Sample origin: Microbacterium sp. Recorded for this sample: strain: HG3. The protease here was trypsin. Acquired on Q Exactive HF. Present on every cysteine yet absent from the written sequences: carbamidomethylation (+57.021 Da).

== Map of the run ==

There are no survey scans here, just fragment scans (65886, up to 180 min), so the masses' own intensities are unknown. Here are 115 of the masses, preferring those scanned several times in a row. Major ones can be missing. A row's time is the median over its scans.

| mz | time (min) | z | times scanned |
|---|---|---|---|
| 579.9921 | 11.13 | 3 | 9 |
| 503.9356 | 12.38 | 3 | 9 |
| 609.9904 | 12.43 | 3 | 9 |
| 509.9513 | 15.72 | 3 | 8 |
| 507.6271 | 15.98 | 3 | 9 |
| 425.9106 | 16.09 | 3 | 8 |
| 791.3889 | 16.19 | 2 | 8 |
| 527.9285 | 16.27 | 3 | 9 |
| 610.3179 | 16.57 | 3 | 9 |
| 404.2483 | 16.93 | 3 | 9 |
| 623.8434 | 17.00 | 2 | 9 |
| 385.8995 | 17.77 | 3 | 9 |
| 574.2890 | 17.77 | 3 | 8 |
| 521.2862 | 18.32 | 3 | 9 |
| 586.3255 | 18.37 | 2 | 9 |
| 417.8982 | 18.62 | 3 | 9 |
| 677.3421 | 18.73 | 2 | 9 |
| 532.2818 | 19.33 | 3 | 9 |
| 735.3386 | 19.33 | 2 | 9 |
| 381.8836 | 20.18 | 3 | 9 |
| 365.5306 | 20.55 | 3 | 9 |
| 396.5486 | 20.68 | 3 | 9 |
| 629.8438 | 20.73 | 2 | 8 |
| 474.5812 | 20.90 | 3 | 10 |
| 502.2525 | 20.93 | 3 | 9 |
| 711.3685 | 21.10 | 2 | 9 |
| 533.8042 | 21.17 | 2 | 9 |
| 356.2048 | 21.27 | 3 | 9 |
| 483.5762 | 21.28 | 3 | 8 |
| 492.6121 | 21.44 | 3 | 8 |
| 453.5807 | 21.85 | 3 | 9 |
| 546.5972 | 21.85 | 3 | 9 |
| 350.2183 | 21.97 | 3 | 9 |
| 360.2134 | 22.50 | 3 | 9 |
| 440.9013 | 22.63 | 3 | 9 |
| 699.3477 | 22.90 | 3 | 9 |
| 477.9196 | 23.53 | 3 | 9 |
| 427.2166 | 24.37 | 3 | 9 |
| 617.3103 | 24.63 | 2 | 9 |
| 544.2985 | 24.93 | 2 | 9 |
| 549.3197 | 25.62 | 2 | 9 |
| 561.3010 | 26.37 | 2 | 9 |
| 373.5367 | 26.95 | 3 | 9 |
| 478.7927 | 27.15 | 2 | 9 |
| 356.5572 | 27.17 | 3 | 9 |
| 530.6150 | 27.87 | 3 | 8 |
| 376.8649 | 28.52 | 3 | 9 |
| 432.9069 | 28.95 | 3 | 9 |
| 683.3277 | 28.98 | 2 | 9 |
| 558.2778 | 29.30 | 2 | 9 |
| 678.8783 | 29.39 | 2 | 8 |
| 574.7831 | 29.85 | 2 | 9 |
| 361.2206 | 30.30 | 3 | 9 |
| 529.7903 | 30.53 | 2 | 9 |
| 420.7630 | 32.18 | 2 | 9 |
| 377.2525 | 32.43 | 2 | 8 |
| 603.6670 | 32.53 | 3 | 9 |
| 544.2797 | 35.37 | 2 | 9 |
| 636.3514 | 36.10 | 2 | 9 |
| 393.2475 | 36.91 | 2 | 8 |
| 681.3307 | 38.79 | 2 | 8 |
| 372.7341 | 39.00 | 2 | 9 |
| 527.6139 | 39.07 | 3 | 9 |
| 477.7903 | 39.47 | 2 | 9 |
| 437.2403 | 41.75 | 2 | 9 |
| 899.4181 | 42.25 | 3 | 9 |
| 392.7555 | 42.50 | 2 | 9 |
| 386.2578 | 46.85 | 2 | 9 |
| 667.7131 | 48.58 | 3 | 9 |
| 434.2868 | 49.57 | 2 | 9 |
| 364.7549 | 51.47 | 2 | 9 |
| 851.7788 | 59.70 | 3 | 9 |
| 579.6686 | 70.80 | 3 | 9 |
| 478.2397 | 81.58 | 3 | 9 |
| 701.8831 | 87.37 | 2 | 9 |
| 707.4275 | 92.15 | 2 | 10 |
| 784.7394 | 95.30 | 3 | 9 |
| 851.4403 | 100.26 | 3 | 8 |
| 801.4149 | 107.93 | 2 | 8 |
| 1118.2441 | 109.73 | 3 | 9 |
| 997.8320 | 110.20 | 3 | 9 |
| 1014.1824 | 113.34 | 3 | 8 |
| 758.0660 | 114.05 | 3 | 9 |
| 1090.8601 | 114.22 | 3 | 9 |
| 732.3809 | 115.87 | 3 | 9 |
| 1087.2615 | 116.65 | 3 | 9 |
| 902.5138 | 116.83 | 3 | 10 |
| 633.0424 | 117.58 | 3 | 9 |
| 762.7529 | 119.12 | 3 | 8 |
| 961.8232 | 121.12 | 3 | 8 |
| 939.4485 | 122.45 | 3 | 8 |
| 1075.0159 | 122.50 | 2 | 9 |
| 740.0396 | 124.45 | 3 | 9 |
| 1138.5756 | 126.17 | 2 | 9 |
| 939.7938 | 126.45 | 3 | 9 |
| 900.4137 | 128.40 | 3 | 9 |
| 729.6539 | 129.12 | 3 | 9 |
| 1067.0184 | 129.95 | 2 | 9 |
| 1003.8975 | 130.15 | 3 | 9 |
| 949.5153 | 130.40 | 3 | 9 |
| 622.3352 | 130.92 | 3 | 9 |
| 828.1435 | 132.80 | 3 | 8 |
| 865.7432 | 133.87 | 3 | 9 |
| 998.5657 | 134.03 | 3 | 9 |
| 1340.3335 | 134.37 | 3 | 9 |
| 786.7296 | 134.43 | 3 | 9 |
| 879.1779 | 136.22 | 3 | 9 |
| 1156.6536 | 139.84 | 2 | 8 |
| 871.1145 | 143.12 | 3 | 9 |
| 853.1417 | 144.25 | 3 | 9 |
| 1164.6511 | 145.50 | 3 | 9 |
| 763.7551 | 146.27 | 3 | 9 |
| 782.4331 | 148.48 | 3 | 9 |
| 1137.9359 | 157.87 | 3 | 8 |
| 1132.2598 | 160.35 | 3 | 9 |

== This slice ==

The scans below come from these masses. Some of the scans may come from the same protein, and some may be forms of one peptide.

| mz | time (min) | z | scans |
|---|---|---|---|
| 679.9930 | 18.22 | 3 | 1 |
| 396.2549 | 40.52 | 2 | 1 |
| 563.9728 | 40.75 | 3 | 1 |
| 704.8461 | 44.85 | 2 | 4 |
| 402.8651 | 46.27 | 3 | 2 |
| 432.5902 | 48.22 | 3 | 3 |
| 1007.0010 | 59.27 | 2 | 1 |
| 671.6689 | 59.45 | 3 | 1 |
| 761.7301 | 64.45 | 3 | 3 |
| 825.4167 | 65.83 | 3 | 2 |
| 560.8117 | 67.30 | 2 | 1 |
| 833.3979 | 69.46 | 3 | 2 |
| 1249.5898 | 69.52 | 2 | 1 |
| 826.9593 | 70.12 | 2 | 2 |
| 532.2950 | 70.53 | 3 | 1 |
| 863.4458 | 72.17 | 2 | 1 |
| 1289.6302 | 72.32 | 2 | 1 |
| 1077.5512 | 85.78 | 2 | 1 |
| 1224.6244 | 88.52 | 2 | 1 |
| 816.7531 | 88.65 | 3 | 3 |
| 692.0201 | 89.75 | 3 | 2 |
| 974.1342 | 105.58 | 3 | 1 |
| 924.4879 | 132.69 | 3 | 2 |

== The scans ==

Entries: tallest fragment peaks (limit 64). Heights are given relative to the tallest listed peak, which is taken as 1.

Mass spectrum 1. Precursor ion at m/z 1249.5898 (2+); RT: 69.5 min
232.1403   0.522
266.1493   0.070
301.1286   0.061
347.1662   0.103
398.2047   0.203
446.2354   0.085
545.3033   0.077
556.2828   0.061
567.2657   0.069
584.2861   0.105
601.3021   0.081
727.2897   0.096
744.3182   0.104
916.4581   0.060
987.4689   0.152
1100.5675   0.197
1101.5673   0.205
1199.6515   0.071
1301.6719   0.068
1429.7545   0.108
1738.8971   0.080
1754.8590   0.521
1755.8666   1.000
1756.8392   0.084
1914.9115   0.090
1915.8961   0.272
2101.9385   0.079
Likeliest peptide: SPVNWCPNDQTVLANEQVVDGR (very high, 99%)
Source protein: Leucine--tRNA ligase (leuS, A0A4Y4B777, Microbacterium maritypicum)
Matched peaks: 1755.8666 (y16 13C), 232.1403 (y2), 1754.8590 (y16), 1101.5673 (y10 13C), 398.2047 (b4), 1100.5675 (y10), 987.4689 (y9), 584.2861 (b5), 744.3182 (b6), 347.1662 (y3), 727.2897 (b6-NH3), 1914.9115 (y17), 446.2354 (y4), 545.3033 (y5), 1199.6515 (y11), 266.1493 (b3-H2O), 567.2657 (b5-NH3), 301.1286 (int. NW), 916.4581 (y8)

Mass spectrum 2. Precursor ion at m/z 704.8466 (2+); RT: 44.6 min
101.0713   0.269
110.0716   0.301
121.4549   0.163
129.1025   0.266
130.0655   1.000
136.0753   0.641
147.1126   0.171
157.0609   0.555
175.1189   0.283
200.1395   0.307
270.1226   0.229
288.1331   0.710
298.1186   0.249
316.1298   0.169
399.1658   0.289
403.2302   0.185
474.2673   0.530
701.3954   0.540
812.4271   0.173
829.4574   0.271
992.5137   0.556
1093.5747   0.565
Likeliest peptide: EWTYQNIAQQK (very high, 99%)
Source protein: Leucine--tRNA ligase (leuS, A0A4Y4B777, Microbacterium maritypicum)
Matched peaks: 288.1331 (a2), 136.0753 (imm(Y)), 1093.5747 (y9), 992.5137 (y8), 701.3954 (y6), 474.2673 (y4), 399.1658 (b3-H2O), 829.4574 (y7), 101.0713 (imm(Q)), 129.1025 (y1-H2O), 298.1186 (b2-H2O), 403.2302 (y3), 812.4271 (y7-NH3), 147.1126 (y1), 316.1298 (b2)

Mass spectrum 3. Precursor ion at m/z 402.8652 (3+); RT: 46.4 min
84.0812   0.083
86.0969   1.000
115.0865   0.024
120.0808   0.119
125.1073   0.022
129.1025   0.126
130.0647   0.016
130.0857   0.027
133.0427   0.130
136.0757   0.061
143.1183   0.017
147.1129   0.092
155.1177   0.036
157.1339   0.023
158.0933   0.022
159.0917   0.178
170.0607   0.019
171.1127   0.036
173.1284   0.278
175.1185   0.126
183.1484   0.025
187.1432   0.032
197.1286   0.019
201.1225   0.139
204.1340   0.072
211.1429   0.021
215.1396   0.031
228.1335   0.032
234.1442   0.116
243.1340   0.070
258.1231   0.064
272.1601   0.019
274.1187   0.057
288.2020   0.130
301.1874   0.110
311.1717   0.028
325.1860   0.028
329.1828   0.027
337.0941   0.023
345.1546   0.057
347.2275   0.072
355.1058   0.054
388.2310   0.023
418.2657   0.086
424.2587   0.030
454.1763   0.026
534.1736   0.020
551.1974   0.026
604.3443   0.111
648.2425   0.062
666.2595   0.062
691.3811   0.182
Likeliest peptide: AVTSALNEDMR (moderate, 75%)
Source protein: ComEC/Rec2 family competence protein (PWF71_07070, A0AAJ5VDV7, Microbacterium maritypicum), if the peptide is right
Matched peaks: 86.0969 (imm(L/I)), 175.1185 (y1), 171.1127 (b2), 158.0933 (y1-NH3), 272.1601 (b3), 143.1183 (a2)
Another precursor seems to contribute: LSWALSK, charge 2, m/z 402.73; its peaks: 147.1129 (y1), 201.1225 (b2), 234.1442 (y2), 347.2275 (y3), 418.2657 (y4), 604.3443 (y5), 691.3811 (y6)

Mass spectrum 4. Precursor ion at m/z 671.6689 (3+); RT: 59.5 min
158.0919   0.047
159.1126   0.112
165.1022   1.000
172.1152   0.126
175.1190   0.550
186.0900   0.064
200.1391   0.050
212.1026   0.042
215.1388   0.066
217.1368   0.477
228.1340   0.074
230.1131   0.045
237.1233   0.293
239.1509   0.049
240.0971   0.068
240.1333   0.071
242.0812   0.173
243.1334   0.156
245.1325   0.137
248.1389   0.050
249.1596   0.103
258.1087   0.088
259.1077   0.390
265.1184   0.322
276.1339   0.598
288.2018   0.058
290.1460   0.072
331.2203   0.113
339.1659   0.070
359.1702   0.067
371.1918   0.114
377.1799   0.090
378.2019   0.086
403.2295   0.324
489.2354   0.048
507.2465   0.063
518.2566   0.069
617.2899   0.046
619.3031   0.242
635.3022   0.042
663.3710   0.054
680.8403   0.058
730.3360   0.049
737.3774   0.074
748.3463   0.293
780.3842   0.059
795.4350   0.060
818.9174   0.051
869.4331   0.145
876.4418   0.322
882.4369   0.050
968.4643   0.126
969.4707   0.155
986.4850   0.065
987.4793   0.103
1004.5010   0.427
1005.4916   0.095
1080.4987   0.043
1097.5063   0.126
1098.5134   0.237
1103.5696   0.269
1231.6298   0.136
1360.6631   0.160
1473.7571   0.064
Likeliest peptide: FQTYLEQVQKETDIDR (very high, 99%)
Source protein: Leucine--tRNA ligase (leuS, A0A4Y4B777, Microbacterium maritypicum)
Matched peaks: 276.1339 (b2), 175.1190 (y1), 1004.5010 (y8), 259.1077 (b2-NH3), 403.2295 (y3), 876.4418 (y7), 265.1184 (int. TY), 237.1233 (int. TY-CO), 748.3463 (y6), 1103.5696 (y9), 619.3031 (y5), 1360.6631 (y11), 243.1334 (int. LE), 869.4331 (y14++), 1231.6298 (y10), 371.1918 (int. LEQ), 987.4793 (y8-NH3), 377.1799 (b3), 258.1087 (int. EQ), 378.2019 (int. TYL), 737.3774 (y12++), 228.1340 (int. QV), 290.1460 (y2), 518.2566 (y4), 240.0971 (int. EQ-H2O), 359.1702 (b3-H2O), 215.1388 (int. LE-CO), 986.4850 (y8-H2O), 1473.7571 (y12), 507.2465 (int. TYLE), 680.8403 (y11++), 818.9174 (y13++), 248.1389 (a2), 200.1391 (int. QV-CO), 730.3360 (y6-H2O), 158.0919 (y1-NH3), 230.1131 (int. QT), 212.1026 (int. QT-H2O)

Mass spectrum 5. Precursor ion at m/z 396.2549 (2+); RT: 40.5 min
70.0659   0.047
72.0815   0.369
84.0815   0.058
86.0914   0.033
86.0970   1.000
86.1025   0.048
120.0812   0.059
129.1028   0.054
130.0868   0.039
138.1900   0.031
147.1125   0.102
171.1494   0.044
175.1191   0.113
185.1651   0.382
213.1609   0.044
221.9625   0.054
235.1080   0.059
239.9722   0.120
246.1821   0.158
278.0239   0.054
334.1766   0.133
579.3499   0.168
Likeliest peptide: IVSFVVK (moderate, 65%); alternatively LVSFVVK (very low, 20%)
The sequence fits with Ile and with Leu.
Source protein: Leucine--tRNA ligase (leuS, A0A4Y4B777, Microbacterium maritypicum)
Matched peaks under the best match: 86.0970 (imm(L/I)), 185.1651 (a2), 72.0815 (imm(V)), 579.3499 (y5), 246.1821 (y2), 334.1766 (int. VSF), 147.1125 (y1), 120.0812 (imm(F)), 235.1080 (int. SF), 84.0815 (imm(K-NH3)), 129.1028 (y1-H2O), 213.1609 (b2), 130.0868 (y1-NH3)

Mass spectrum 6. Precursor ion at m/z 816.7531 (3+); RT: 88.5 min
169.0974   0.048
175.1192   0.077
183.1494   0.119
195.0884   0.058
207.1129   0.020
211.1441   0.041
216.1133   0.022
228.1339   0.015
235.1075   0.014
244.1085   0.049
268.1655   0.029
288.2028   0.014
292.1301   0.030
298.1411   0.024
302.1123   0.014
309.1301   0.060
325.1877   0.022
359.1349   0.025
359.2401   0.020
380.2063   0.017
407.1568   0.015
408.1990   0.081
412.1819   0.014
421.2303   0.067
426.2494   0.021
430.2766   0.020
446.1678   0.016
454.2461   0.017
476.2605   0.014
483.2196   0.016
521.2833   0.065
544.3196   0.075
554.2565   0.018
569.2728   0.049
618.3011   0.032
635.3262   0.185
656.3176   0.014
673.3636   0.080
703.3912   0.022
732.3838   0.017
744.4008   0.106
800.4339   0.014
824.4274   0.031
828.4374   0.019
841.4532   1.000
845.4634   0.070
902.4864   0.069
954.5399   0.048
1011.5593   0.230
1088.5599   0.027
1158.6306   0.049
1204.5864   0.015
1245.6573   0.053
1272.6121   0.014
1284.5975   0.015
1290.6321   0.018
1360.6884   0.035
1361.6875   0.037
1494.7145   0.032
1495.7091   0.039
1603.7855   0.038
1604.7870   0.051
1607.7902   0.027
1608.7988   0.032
Likeliest peptide: GHNVLNPIGWDSFGLPAENAAIR (very high, 99%)
Source protein: Leucine--tRNA ligase (leuS, A0A4Y4B777, Microbacterium maritypicum)
Matched peaks: 841.4532 (y8), 1011.5593 (y10), 635.3262 (b6), 183.1494 (int. PI-CO), 744.4008 (y7), 408.1990 (b4), 673.3636 (y6), 175.1192 (y1), 544.3196 (y5), 845.4634 (b8), 902.4864 (b9), 421.2303 (y8++), 521.2833 (b5), 309.1301 (b3), 195.0884 (b2), 1245.6573 (y12), 1604.7870 (y15 13C), 244.1085 (int. GW), 569.2728 (int. PIGWD), 1158.6306 (y11), 954.5399 (y9), 169.0974 (int. PA), 211.1441 (int. PI), 1495.7091 (b14 13C), 1603.7855 (y15), 1361.6875 (y13 13C), 1360.6884 (y13), 1608.7988 (b15 13C), 1494.7145 (b14), 618.3011 (b6-NH3), 824.4274 (y8-NH3), 292.1301 (int. SFG), 268.1655 (int. PIG), 1088.5599 (b10), 1607.7902 (b15), 359.1349 (int. GWD), 298.1411 (int. PAE), 325.1877 (int. LNP), 216.1133 (int. GW-CO), 207.1129 (int. SF-CO), 430.2766 (y4), 359.2401 (y3), 828.4374 (b8-NH3), 1290.6321 (b12), 554.2565 (int. PAENAA), 732.3838 (b7), 454.2461 (int. PIGW), 380.2063 (a4), 483.2196 (int. PAENA), 446.1678 (int. GWDS), 228.1339 (int. LN), 407.1568 (int. DSFG), 235.1075 (int. SF), 412.1819 (int. PAEN), 288.2028 (y2), 302.1123 (int. WD), 1272.6121 (b12-H2O)

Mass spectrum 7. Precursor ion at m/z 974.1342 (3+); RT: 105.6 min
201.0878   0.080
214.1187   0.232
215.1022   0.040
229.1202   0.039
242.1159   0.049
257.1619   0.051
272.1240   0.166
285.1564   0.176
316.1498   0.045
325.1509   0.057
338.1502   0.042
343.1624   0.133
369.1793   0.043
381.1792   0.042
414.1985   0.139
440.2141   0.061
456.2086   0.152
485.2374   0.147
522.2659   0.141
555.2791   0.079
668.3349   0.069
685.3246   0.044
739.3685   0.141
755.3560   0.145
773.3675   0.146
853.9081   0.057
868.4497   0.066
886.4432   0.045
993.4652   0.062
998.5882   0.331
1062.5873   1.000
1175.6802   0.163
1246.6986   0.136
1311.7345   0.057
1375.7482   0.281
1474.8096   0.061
Likeliest peptide: AAAAEAAEVEVMAPMVATVDEARDFAER (high, 90%)
Matched peaks: 214.1187 (b3), 285.1564 (b4), 272.1240 (int. AAE), 485.2374 (b6), 522.2659 (y4), 414.1985 (b5), 343.1624 (int. AAAE), 993.4652 (y8), 853.9081 (y15++), 257.1619 (a4), 685.3246 (b8)
Another precursor seems to contribute: DVTGTVEAIPLIASSIM[Oxidation]SK, charge 2, m/z 974.52; its peaks: 215.1022 (b2), 316.1498 (b3), 381.1792 (y3), 739.3685 (y7), 773.3675 (b8), 1062.5873 (y10), 1375.7482 (y13), 1474.8096 (y14)

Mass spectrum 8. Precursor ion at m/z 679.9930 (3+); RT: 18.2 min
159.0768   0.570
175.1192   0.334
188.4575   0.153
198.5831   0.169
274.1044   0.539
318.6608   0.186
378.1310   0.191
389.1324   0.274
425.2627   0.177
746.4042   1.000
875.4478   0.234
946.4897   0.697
Likeliest peptide: TGDDFALDEKAEPSHHLR (high, 90%)
Source protein: Aminotransferase class I/II-fold pyridoxal phosphate-dependent enzyme (F6W70_08660, A0AAD3X787, Microbacterium maritypicum)
Matched peaks: 746.4042 (y6), 946.4897 (y8), 159.0768 (b2), 274.1044 (b3), 175.1192 (y1), 389.1324 (b4), 875.4478 (y7), 378.1310 (int. DDF), 425.2627 (y3)

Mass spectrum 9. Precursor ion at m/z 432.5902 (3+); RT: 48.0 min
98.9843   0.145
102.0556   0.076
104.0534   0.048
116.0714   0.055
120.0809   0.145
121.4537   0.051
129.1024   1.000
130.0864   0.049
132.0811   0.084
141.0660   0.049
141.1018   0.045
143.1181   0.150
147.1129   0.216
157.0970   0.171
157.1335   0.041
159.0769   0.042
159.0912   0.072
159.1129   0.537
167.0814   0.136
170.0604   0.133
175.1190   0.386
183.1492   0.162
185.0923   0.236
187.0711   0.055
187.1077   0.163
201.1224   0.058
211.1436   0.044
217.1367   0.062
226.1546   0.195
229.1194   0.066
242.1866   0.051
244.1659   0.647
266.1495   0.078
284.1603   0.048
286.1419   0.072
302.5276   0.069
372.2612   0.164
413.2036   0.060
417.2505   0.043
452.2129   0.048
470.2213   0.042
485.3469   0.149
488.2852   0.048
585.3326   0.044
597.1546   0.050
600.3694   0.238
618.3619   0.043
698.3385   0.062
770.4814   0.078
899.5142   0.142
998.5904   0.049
Likeliest peptide: LPSVEGLDLKPK (very high, 99%)
Source protein: Leucine--tRNA ligase (leuS, A0A4Y4B777, Microbacterium maritypicum)
Matched peaks: 129.1024 (y1-H2O), 244.1659 (y2), 600.3694 (y5), 147.1129 (y1), 226.1546 (y2-H2O), 372.2612 (y3), 183.1492 (a2), 485.3469 (y4), 899.5142 (y8), 770.4814 (y7), 266.1495 (int. PSV-H2O), 102.0556 (imm(E)), 286.1419 (int. VEG), 413.2036 (int. PSVE), 130.0864 (y1-NH3), 998.5904 (y9), 284.1603 (int. PSV), 211.1436 (b2)

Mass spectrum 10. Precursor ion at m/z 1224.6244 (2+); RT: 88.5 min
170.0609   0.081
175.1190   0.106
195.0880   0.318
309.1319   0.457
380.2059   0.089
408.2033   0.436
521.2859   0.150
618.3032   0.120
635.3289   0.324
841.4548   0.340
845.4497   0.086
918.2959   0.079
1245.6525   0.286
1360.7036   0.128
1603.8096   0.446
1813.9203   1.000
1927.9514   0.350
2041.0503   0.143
The same neutral mass as scan 6, at another charge and at about the same time. Recurring here: scan 6's b5, b6, b8, y1, y8, y12, y13 and y15.
Likeliest peptide: GHNVLNPIGWDSFGLPAENAAIR (high, 90%)
Source protein: Leucine--tRNA ligase (leuS, A0A4Y4B777, Microbacterium maritypicum)
Matched peaks: 1813.9203 (y17), 309.1319 (b3), 1603.8096 (y15), 408.2033 (b4), 1927.9514 (y18), 841.4548 (y8), 635.3289 (b6), 195.0880 (b2), 1245.6525 (y12), 521.2859 (b5), 2041.0503 (y19), 1360.7036 (y13), 618.3032 (b6-NH3), 175.1190 (y1), 380.2059 (a4), 845.4497 (b8)

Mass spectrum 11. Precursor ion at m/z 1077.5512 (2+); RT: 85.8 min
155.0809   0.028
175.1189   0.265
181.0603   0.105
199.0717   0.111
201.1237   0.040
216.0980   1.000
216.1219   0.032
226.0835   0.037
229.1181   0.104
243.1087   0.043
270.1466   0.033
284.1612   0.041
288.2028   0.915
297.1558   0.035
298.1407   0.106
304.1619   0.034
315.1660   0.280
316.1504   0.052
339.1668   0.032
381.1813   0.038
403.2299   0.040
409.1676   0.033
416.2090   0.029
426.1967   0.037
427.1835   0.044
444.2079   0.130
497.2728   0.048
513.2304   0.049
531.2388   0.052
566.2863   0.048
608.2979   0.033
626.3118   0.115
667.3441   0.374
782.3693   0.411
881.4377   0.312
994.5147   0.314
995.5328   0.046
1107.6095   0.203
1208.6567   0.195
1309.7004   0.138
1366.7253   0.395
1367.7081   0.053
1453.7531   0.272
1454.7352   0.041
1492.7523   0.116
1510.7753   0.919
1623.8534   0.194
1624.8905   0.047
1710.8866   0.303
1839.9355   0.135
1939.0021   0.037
Likeliest peptide: SQVESLGSGTTLLVDTYDIR (very high, 99%)
Matched peaks: 216.0980 (b2), 1510.7753 (y14), 288.2028 (y2), 782.3693 (y6), 1366.7253 (y12), 667.3441 (y5), 994.5147 (y8), 881.4377 (y7), 1710.8866 (y16), 315.1660 (b3), 1453.7531 (y13), 175.1189 (y1), 1107.6095 (y9), 1208.6567 (y10), 1623.8534 (y15), 1309.7004 (y11), 1839.9355 (y17), 444.2079 (b4), 1492.7523 (y14-H2O), 626.3118 (b6-H2O), 199.0717 (b2-NH3), 298.1407 (b3-NH3), 229.1181 (int. VE), 531.2388 (b5), 316.1504 (int. VES), 513.2304 (b5-H2O), 566.2863 (y4), 427.1835 (b4-NH3), 403.2299 (y3), 201.1237 (int. SL), 1939.0021 (y18), 426.1967 (b4-H2O), 297.1558 (b3-H2O)

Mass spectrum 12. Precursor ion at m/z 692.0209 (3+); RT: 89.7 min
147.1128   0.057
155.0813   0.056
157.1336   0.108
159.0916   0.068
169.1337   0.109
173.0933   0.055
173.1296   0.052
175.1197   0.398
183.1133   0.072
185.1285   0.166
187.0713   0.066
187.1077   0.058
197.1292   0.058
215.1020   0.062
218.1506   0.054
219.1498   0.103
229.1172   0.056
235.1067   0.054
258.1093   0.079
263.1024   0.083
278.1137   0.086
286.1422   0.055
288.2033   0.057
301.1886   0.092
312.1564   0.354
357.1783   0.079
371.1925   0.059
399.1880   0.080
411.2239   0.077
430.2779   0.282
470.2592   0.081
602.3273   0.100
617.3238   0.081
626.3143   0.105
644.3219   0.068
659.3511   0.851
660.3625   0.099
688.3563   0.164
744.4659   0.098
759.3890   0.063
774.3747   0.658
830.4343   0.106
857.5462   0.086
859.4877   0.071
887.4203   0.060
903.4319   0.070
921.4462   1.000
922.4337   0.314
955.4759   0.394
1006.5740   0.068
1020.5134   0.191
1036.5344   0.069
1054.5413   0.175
Likeliest peptide: IAGEVSSPVDVVFDGGDAALR (very high, 99%)
Source protein: Leucine--tRNA ligase (leuS, A0A4Y4B777, Microbacterium maritypicum)
Matched peaks: 921.4462 (y9), 659.3511 (y7), 774.3747 (y8), 175.1197 (y1), 955.4759 (b10), 312.1564 (int. PVD), 430.2779 (y4), 1020.5134 (y10), 1054.5413 (b11), 185.1285 (b2), 169.1337 (int. PV-CO), 157.1336 (a2), 626.3143 (b7-H2O), 602.3273 (y6), 263.1024 (int. FD), 470.2592 (b5), 399.1880 (int. SPVD), 258.1093 (int. AGE), 357.1783 (int. AGEV), 411.2239 (int. PVDV), 903.4319 (y9-H2O), 1036.5344 (b11-H2O), 644.3219 (b7), 187.0713 (int. GE), 759.3890 (y15++), 215.1020 (int. VD), 371.1925 (b4), 197.1292 (int. PV), 187.1077 (int. VS), 288.2033 (y2), 229.1172 (int. EV), 286.1422 (int. GEV), 235.1067 (int. FD-CO)

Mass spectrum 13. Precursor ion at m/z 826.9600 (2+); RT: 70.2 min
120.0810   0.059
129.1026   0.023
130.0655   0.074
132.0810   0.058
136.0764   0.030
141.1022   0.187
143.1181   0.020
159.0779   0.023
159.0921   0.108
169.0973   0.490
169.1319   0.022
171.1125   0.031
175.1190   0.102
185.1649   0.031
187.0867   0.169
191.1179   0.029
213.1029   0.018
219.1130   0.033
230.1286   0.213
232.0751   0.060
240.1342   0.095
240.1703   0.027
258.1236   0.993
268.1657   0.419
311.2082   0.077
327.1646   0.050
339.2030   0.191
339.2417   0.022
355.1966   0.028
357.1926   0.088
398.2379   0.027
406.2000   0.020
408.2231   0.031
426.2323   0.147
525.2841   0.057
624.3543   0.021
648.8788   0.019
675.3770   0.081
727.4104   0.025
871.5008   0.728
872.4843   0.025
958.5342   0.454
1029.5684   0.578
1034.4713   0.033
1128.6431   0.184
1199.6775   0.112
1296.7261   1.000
Likeliest peptide: AWVPAVASPVSTAQLR (very high, 99%)
Matched peaks: 1296.7261 (y13), 258.1236 (b2), 871.5008 (y8), 1029.5684 (y10), 169.0973 (int. PA), 958.5342 (y9), 268.1657 (int. VPA), 230.1286 (a2), 339.2030 (int. PAVA), 141.1022 (int. PA-CO), 1128.6431 (y11), 426.2323 (int. PAVAS), 1199.6775 (y12), 159.0921 (imm(W)), 175.1190 (y1), 357.1926 (b3), 675.3770 (y6), 525.2841 (b5), 171.1125 (int. AV), 355.1966 (int. VASP), 159.0779 (int. AS), 624.3543 (b6), 143.1181 (int. AV-CO)

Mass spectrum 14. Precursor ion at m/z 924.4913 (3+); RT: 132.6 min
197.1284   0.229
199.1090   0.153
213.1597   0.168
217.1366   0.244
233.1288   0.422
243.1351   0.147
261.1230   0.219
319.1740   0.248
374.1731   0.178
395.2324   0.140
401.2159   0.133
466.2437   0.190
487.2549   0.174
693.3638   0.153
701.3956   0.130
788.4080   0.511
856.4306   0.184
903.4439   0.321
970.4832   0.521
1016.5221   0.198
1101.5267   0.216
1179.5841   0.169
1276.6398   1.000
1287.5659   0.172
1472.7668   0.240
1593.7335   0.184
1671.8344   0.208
Likeliest peptide: MLEILTPGFVPTPVPYLDGWELQR (high, 90%)
Matched peaks: 1276.6398 (y10), 788.4080 (y6), 233.1288 (int. PY-CO), 903.4439 (y7), 217.1366 (a2), 1472.7668 (y12), 197.1284 (int. VP), 261.1230 (int. PY), 1016.5221 (y8), 374.1731 (b3), 487.2549 (b4), 1179.5841 (y9), 199.1090 (int. TP), 243.1351 (int. LE), 395.2324 (int. VPTP), 701.3956 (b6)

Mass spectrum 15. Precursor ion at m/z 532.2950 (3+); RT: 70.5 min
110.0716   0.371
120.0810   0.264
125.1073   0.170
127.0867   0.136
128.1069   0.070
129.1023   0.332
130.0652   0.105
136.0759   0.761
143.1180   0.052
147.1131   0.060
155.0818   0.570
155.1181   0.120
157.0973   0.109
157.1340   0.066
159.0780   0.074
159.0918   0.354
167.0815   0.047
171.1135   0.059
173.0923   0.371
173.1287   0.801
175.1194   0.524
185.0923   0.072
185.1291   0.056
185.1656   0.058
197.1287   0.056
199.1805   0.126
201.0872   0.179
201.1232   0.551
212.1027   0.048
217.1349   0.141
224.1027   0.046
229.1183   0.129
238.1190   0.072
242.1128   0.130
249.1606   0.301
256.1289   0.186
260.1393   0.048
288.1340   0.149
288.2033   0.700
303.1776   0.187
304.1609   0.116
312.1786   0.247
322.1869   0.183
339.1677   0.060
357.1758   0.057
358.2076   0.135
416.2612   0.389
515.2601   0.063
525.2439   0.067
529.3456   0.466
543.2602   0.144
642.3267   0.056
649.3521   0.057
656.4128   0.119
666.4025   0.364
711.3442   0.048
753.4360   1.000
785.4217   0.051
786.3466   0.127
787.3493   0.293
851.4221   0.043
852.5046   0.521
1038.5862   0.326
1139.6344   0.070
Likeliest peptide: LSPGTTWVSHLLQR (very high, 99%)
Source protein: Aminotransferase class I/II-fold pyridoxal phosphate-dependent enzyme (F6W70_08660, A0AAD3X787, Microbacterium maritypicum)
Matched peaks: 753.4360 (y6), 173.1287 (a2), 155.0818 (int. PG), 201.1232 (b2), 175.1194 (y1), 852.5046 (y7), 529.3456 (y4), 416.2612 (y3), 110.0716 (imm(H)), 666.4025 (y5), 159.0918 (imm(W)), 1038.5862 (y8), 303.1776 (y2), 256.1289 (int. PGT), 288.1340 (int. TW), 543.2602 (int. PGTTW), 127.0867 (int. PG-CO), 242.1128 (int. SPG), 157.0973 (int. SP-CO), 159.0780 (int. GT), 185.0923 (int. SP), 238.1190 (int. PGT-H2O), 1139.6344 (y9), 357.1758 (int. PGTT), 649.3521 (y11++), 642.3267 (int. PGTTWV), 260.1393 (int. TW-CO), 167.0815 (int. SP-H2O), 224.1027 (int. SPG-H2O)

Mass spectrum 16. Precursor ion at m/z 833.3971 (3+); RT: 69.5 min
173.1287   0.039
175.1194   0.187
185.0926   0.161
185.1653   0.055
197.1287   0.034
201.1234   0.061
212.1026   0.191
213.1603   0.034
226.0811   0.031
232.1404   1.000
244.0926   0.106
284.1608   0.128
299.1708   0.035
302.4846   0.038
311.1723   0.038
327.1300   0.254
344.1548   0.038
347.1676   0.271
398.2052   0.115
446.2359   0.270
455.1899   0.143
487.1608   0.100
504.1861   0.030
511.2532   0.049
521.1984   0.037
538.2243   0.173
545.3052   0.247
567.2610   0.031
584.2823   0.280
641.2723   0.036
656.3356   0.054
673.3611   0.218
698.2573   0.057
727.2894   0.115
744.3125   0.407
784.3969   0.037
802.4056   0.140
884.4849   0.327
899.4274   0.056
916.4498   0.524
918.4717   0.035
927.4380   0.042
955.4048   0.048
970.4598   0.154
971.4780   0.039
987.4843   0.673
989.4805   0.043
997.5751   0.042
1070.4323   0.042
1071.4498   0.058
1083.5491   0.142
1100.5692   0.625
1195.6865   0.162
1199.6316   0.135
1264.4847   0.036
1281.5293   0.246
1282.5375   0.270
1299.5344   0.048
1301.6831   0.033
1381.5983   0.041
Same neutral mass as scan 1, in a different charge state and at about the same time. Recurring here: that scan's y2, y3, y4, y5, y8, y9, y10 and y11.
Likeliest peptide: SPVNWCPNDQTVLANEQVVDGR (very high, 99%)
Source protein: Leucine--tRNA ligase (leuS, A0A4Y4B777, Microbacterium maritypicum)
Matched peaks: 232.1404 (y2), 987.4843 (y9), 1100.5692 (y10), 916.4498 (y8), 744.3125 (b6), 584.2823 (b5), 347.1676 (y3), 446.2359 (y4), 1282.5375 (b11-H2O 13C), 327.1300 (int. PND), 545.3052 (y5), 1281.5293 (b11-H2O), 673.3611 (y6), 212.1026 (int. PN), 175.1194 (y1), 185.0926 (b2), 970.4598 (y9-NH3), 455.1899 (int. PNDQ), 1083.5491 (y10-NH3), 802.4056 (y7), 1199.6316 (y11), 284.1608 (b3), 727.2894 (b6-NH3), 398.2052 (b4), 244.0926 (int. DQ), 487.1608 (int. CPND), 201.1234 (int. TV), 899.4274 (y8-NH3), 185.1653 (int. VL-CO), 656.3356 (y6-NH3), 1299.5344 (b11), 955.4048 (b8), 1070.4323 (b9), 1381.5983 (b12-NH3), 173.1287 (int. TV-CO), 311.1723 (int. PVN), 784.3969 (y7-H2O), 299.1708 (int. LAN), 213.1603 (int. VL), 197.1287 (int. PV), 567.2610 (b5-NH3)

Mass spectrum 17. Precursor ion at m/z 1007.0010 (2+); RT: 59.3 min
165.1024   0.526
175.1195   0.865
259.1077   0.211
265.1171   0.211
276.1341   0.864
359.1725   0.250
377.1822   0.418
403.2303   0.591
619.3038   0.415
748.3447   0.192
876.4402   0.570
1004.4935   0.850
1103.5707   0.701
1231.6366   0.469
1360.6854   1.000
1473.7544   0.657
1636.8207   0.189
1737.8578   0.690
The same neutral mass as scan 4, at another charge and at about the same time. Shared peaks include that scan's y5, y6, y7, y8, y9, y10, y11 and y12.
Likeliest peptide: FQTYLEQVQKETDIDR (very high, 99%)
Source protein: Leucine--tRNA ligase (leuS, A0A4Y4B777, Microbacterium maritypicum)
Matched peaks: 1360.6854 (y11), 175.1195 (y1), 276.1341 (b2), 1004.4935 (y8), 1103.5707 (y9), 1737.8578 (y14), 1473.7544 (y12), 403.2303 (y3), 876.4402 (y7), 1231.6366 (y10), 377.1822 (b3), 619.3038 (y5), 359.1725 (b3-H2O), 265.1171 (int. TY), 259.1077 (b2-NH3), 748.3447 (y6), 1636.8207 (y13)

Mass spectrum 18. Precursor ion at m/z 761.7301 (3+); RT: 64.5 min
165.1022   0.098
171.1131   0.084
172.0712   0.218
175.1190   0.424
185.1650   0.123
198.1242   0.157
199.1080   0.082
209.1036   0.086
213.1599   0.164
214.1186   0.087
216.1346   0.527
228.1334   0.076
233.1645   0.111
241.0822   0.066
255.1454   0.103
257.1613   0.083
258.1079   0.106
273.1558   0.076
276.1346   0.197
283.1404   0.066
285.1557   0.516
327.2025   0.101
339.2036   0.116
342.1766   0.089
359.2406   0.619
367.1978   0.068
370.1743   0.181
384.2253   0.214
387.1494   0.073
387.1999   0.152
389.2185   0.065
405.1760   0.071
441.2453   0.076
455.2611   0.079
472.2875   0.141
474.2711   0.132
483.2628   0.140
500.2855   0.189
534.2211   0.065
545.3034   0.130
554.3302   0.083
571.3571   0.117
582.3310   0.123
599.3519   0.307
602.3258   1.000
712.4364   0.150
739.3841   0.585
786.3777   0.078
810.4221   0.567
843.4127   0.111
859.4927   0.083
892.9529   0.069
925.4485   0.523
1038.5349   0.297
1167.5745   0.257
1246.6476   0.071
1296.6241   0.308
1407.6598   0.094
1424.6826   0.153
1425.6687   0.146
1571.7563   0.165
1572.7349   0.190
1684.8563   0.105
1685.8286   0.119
Likeliest peptide: SKGNLVLFQEELDAHGADALR (very high, 99%)
Source protein: Leucine--tRNA ligase (leuS, A0A4Y4B777, Microbacterium maritypicum)
Matched peaks: 602.3258 (y6), 359.2406 (y3), 739.3841 (y7), 810.4221 (y8), 216.1346 (b2), 925.4485 (y9), 285.1557 (int. GNL), 175.1190 (y1), 1296.6241 (y12), 599.3519 (b6), 1038.5349 (y10), 1167.5745 (y11), 172.0712 (int. GN), 384.2253 (int. GNLV), 276.1346 (int. FQ), 500.2855 (b5), 370.1743 (b4-NH3), 1571.7563 (y14), 213.1599 (int. LV), 198.1242 (b2-H2O), 1424.6826 (y13), 387.1999 (b4), 712.4364 (b7), 472.2875 (a5), 483.2628 (b5-NH3), 474.2711 (y4), 545.3034 (y5), 185.1650 (int. LV-CO), 582.3310 (b6-NH3), 571.3571 (a6), 258.1079 (int. QE), 255.1454 (b3-H2O), 327.2025 (int. NLV), 1407.6598 (y13-NH3), 209.1036 (int. AH), 199.1080 (b2-NH3), 786.3777 (y14++), 228.1334 (int. NL), 273.1558 (b3), 387.1494 (int. QEE), 405.1760 (int. FQE), 534.2211 (int. FQEE), 389.2185 (int. LFQ)

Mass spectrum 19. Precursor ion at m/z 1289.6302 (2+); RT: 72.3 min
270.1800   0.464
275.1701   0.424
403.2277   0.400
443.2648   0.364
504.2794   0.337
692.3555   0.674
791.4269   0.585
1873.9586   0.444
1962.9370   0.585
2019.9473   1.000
Likeliest peptide: VGLAFAGPVEDDKDWADVSTTGAQK picked at isotope +1 (high, 90%)
Source protein: Leucine--tRNA ligase (leuS, A0A4Y4B777, Microbacterium maritypicum)
Matched peaks: 692.3555 (y7), 791.4269 (y8), 270.1800 (b3), 275.1701 (y2), 403.2277 (y4), 504.2794 (y5)

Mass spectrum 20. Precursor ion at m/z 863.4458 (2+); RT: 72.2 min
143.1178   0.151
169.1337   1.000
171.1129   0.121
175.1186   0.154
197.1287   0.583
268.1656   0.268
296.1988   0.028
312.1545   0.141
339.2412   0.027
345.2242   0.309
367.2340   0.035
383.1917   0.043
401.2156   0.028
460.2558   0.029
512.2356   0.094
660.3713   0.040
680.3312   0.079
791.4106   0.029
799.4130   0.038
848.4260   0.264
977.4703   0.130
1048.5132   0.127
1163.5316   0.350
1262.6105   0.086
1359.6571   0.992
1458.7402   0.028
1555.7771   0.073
Likeliest peptide: AVPVPVDAEGMTVDGLR (very high, 99%)
Source protein: Aminotransferase class I/II-fold pyridoxal phosphate-dependent enzyme (F6W70_08660, A0AAD3X787, Microbacterium maritypicum)
Matched peaks: 169.1337 (int. VP-CO), 1359.6571 (y13), 197.1287 (int. VP), 1163.5316 (y11), 345.2242 (y3), 268.1656 (b3), 848.4260 (y8), 175.1186 (y1), 143.1178 (a2), 312.1545 (int. PVD), 977.4703 (y9), 1048.5132 (y10), 171.1129 (b2), 512.2356 (int. PVDAE), 1262.6105 (y12), 680.3312 (y13++), 1555.7771 (y15), 383.1917 (int. PVDA), 660.3713 (y6), 367.2340 (b4), 791.4106 (y7), 460.2558 (y4), 296.1988 (int. VPV), 1458.7402 (y14), 339.2412 (a4)

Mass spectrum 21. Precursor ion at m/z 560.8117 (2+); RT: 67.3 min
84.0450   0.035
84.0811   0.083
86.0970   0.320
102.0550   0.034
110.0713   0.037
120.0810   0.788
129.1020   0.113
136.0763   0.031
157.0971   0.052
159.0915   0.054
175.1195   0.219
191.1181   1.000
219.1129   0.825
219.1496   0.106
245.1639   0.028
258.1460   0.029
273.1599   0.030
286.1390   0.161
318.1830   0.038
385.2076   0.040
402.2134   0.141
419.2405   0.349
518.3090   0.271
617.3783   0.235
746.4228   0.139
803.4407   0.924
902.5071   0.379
Likeliest peptide: AFVGEVVPFR (very high, 99%)
Matched peaks: 191.1181 (a2), 803.4407 (y7), 219.1129 (b2), 120.0810 (imm(F)), 902.5071 (y8), 419.2405 (y3), 518.3090 (y4), 617.3783 (y5), 175.1195 (y1), 286.1390 (int. VGE), 402.2134 (y3-NH3), 746.4228 (y6), 129.1020 (int. VG-CO), 157.0971 (int. VG), 385.2076 (int. VGEV), 318.1830 (b3), 84.0450 (imm(E-H2O)), 102.0550 (imm(E))

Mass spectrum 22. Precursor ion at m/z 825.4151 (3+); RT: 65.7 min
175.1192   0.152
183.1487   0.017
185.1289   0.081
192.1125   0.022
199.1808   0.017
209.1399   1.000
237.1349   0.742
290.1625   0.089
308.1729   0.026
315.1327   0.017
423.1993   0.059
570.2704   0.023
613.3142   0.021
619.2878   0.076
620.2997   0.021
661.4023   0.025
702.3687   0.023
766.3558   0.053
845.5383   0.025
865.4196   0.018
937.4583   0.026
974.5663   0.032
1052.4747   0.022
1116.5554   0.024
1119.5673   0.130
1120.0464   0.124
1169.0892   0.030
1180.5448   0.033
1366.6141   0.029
Likeliest peptide: HVADFAETSAAERDELAPLYLR (high, 90%)
Matched peaks: 209.1399 (a2), 237.1349 (b2), 175.1192 (y1), 1119.5673 (y20++), 290.1625 (b3-H2O), 185.1289 (int. LA), 423.1993 (b4), 974.5663 (y8), 1169.0892 (y21++), 308.1729 (b3), 661.4023 (y5), 845.5383 (y7), 570.2704 (b5)

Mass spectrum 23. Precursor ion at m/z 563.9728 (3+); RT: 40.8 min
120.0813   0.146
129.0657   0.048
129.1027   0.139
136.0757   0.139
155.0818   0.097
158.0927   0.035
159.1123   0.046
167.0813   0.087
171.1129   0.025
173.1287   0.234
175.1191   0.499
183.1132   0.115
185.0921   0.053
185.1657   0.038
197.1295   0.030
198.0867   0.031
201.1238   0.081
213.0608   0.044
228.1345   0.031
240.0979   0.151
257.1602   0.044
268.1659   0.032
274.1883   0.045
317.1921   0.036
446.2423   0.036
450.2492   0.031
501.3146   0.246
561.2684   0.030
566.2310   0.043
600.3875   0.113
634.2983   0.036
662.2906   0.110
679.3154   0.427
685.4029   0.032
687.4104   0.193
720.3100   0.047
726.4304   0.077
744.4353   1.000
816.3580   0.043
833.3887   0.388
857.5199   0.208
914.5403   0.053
Likeliest peptide: IGAHADNPGLGSVNLVR (very high, 99%)
Matched peaks: 744.4353 (y7), 175.1191 (y1), 679.3154 (b7), 833.3887 (b9), 501.3146 (y4), 857.5199 (y8), 687.4104 (y6), 600.3875 (y5), 662.2906 (b7-NH3), 155.0818 (int. PG), 726.4304 (y7-H2O), 914.5403 (y9), 129.0657 (int. GA), 274.1883 (y2), 257.1602 (y2-NH3), 816.3580 (b9-NH3), 158.0927 (y1-NH3), 268.1659 (int. PGL), 450.2492 (b5), 228.1345 (int. NL), 171.1129 (b2)

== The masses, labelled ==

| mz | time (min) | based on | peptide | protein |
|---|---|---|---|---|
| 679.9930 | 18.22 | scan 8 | TGDDFALDEKAEPSHHLR | Aminotransferase class I/II-fold pyridoxal phosphate-dependent enzyme (A0AAD3X787) |
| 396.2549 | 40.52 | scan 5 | IVSFVVK (I or L uncertain) | leuS |
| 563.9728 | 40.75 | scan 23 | IGAHADNPGLGSVNLVR | - |
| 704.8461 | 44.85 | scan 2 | EWTYQNIAQQK | leuS |
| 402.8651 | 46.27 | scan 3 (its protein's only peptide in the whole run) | AVTSALNEDMR (uncertain) | ComEC/Rec2 family competence protein (A0AAJ5VDV7), if the peptide is right (rests on one peptide) |
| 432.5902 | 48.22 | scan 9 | LPSVEGLDLKPK | leuS |
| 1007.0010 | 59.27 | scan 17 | FQTYLEQVQKETDIDR | leuS |
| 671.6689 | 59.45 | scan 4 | FQTYLEQVQKETDIDR | leuS |
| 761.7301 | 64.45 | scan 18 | SKGNLVLFQEELDAHGADALR | leuS |
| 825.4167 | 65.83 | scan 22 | HVADFAETSAAERDELAPLYLR | - |
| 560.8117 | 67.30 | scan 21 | AFVGEVVPFR | - |
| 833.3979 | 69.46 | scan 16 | SPVNWCPNDQTVLANEQVVDGR | leuS |
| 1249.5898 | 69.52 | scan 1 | SPVNWCPNDQTVLANEQVVDGR | leuS |
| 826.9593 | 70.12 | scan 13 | AWVPAVASPVSTAQLR | - |
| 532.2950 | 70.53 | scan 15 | LSPGTTWVSHLLQR | Aminotransferase class I/II-fold pyridoxal phosphate-dependent enzyme (A0AAD3X787) |
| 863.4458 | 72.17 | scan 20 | AVPVPVDAEGMTVDGLR | Aminotransferase class I/II-fold pyridoxal phosphate-dependent enzyme (A0AAD3X787) |
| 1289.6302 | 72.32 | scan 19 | VGLAFAGPVEDDKDWADVSTTGAQK picked at isotope +1 | leuS |
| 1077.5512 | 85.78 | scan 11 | SQVESLGSGTTLLVDTYDIR | - |
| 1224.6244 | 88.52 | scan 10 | GHNVLNPIGWDSFGLPAENAAIR | leuS |
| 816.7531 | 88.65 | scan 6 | GHNVLNPIGWDSFGLPAENAAIR | leuS |
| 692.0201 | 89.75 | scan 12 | IAGEVSSPVDVVFDGGDAALR | leuS |
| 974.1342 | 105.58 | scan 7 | AAAAEAAEVEVMAPMVATVDEARDFAER | - |
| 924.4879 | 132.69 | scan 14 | MLEILTPGFVPTPVPYLDGWELQR | - |

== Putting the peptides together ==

- Scans 1, 2, 4, 5, 6, 9, 10, 12, 16, 17, 18 and 19: 9 peptides of Leucine--tRNA ligase (leuS, A0A4Y4B777, Microbacterium maritypicum). These scans cover residues 86-108, 115-125, 170-191, 300-315, 501-512, 631-676, 684-704 and 856-862 of its 863 residues.
- Scans 8, 15 and 20: 3 peptides of Aminotransferase class I/II-fold pyridoxal phosphate-dependent enzyme (F6W70_08660, A0AAD3X787, Microbacterium maritypicum). These scans cover residues 192-208, 310-323 and 395-412 of its 435 residues.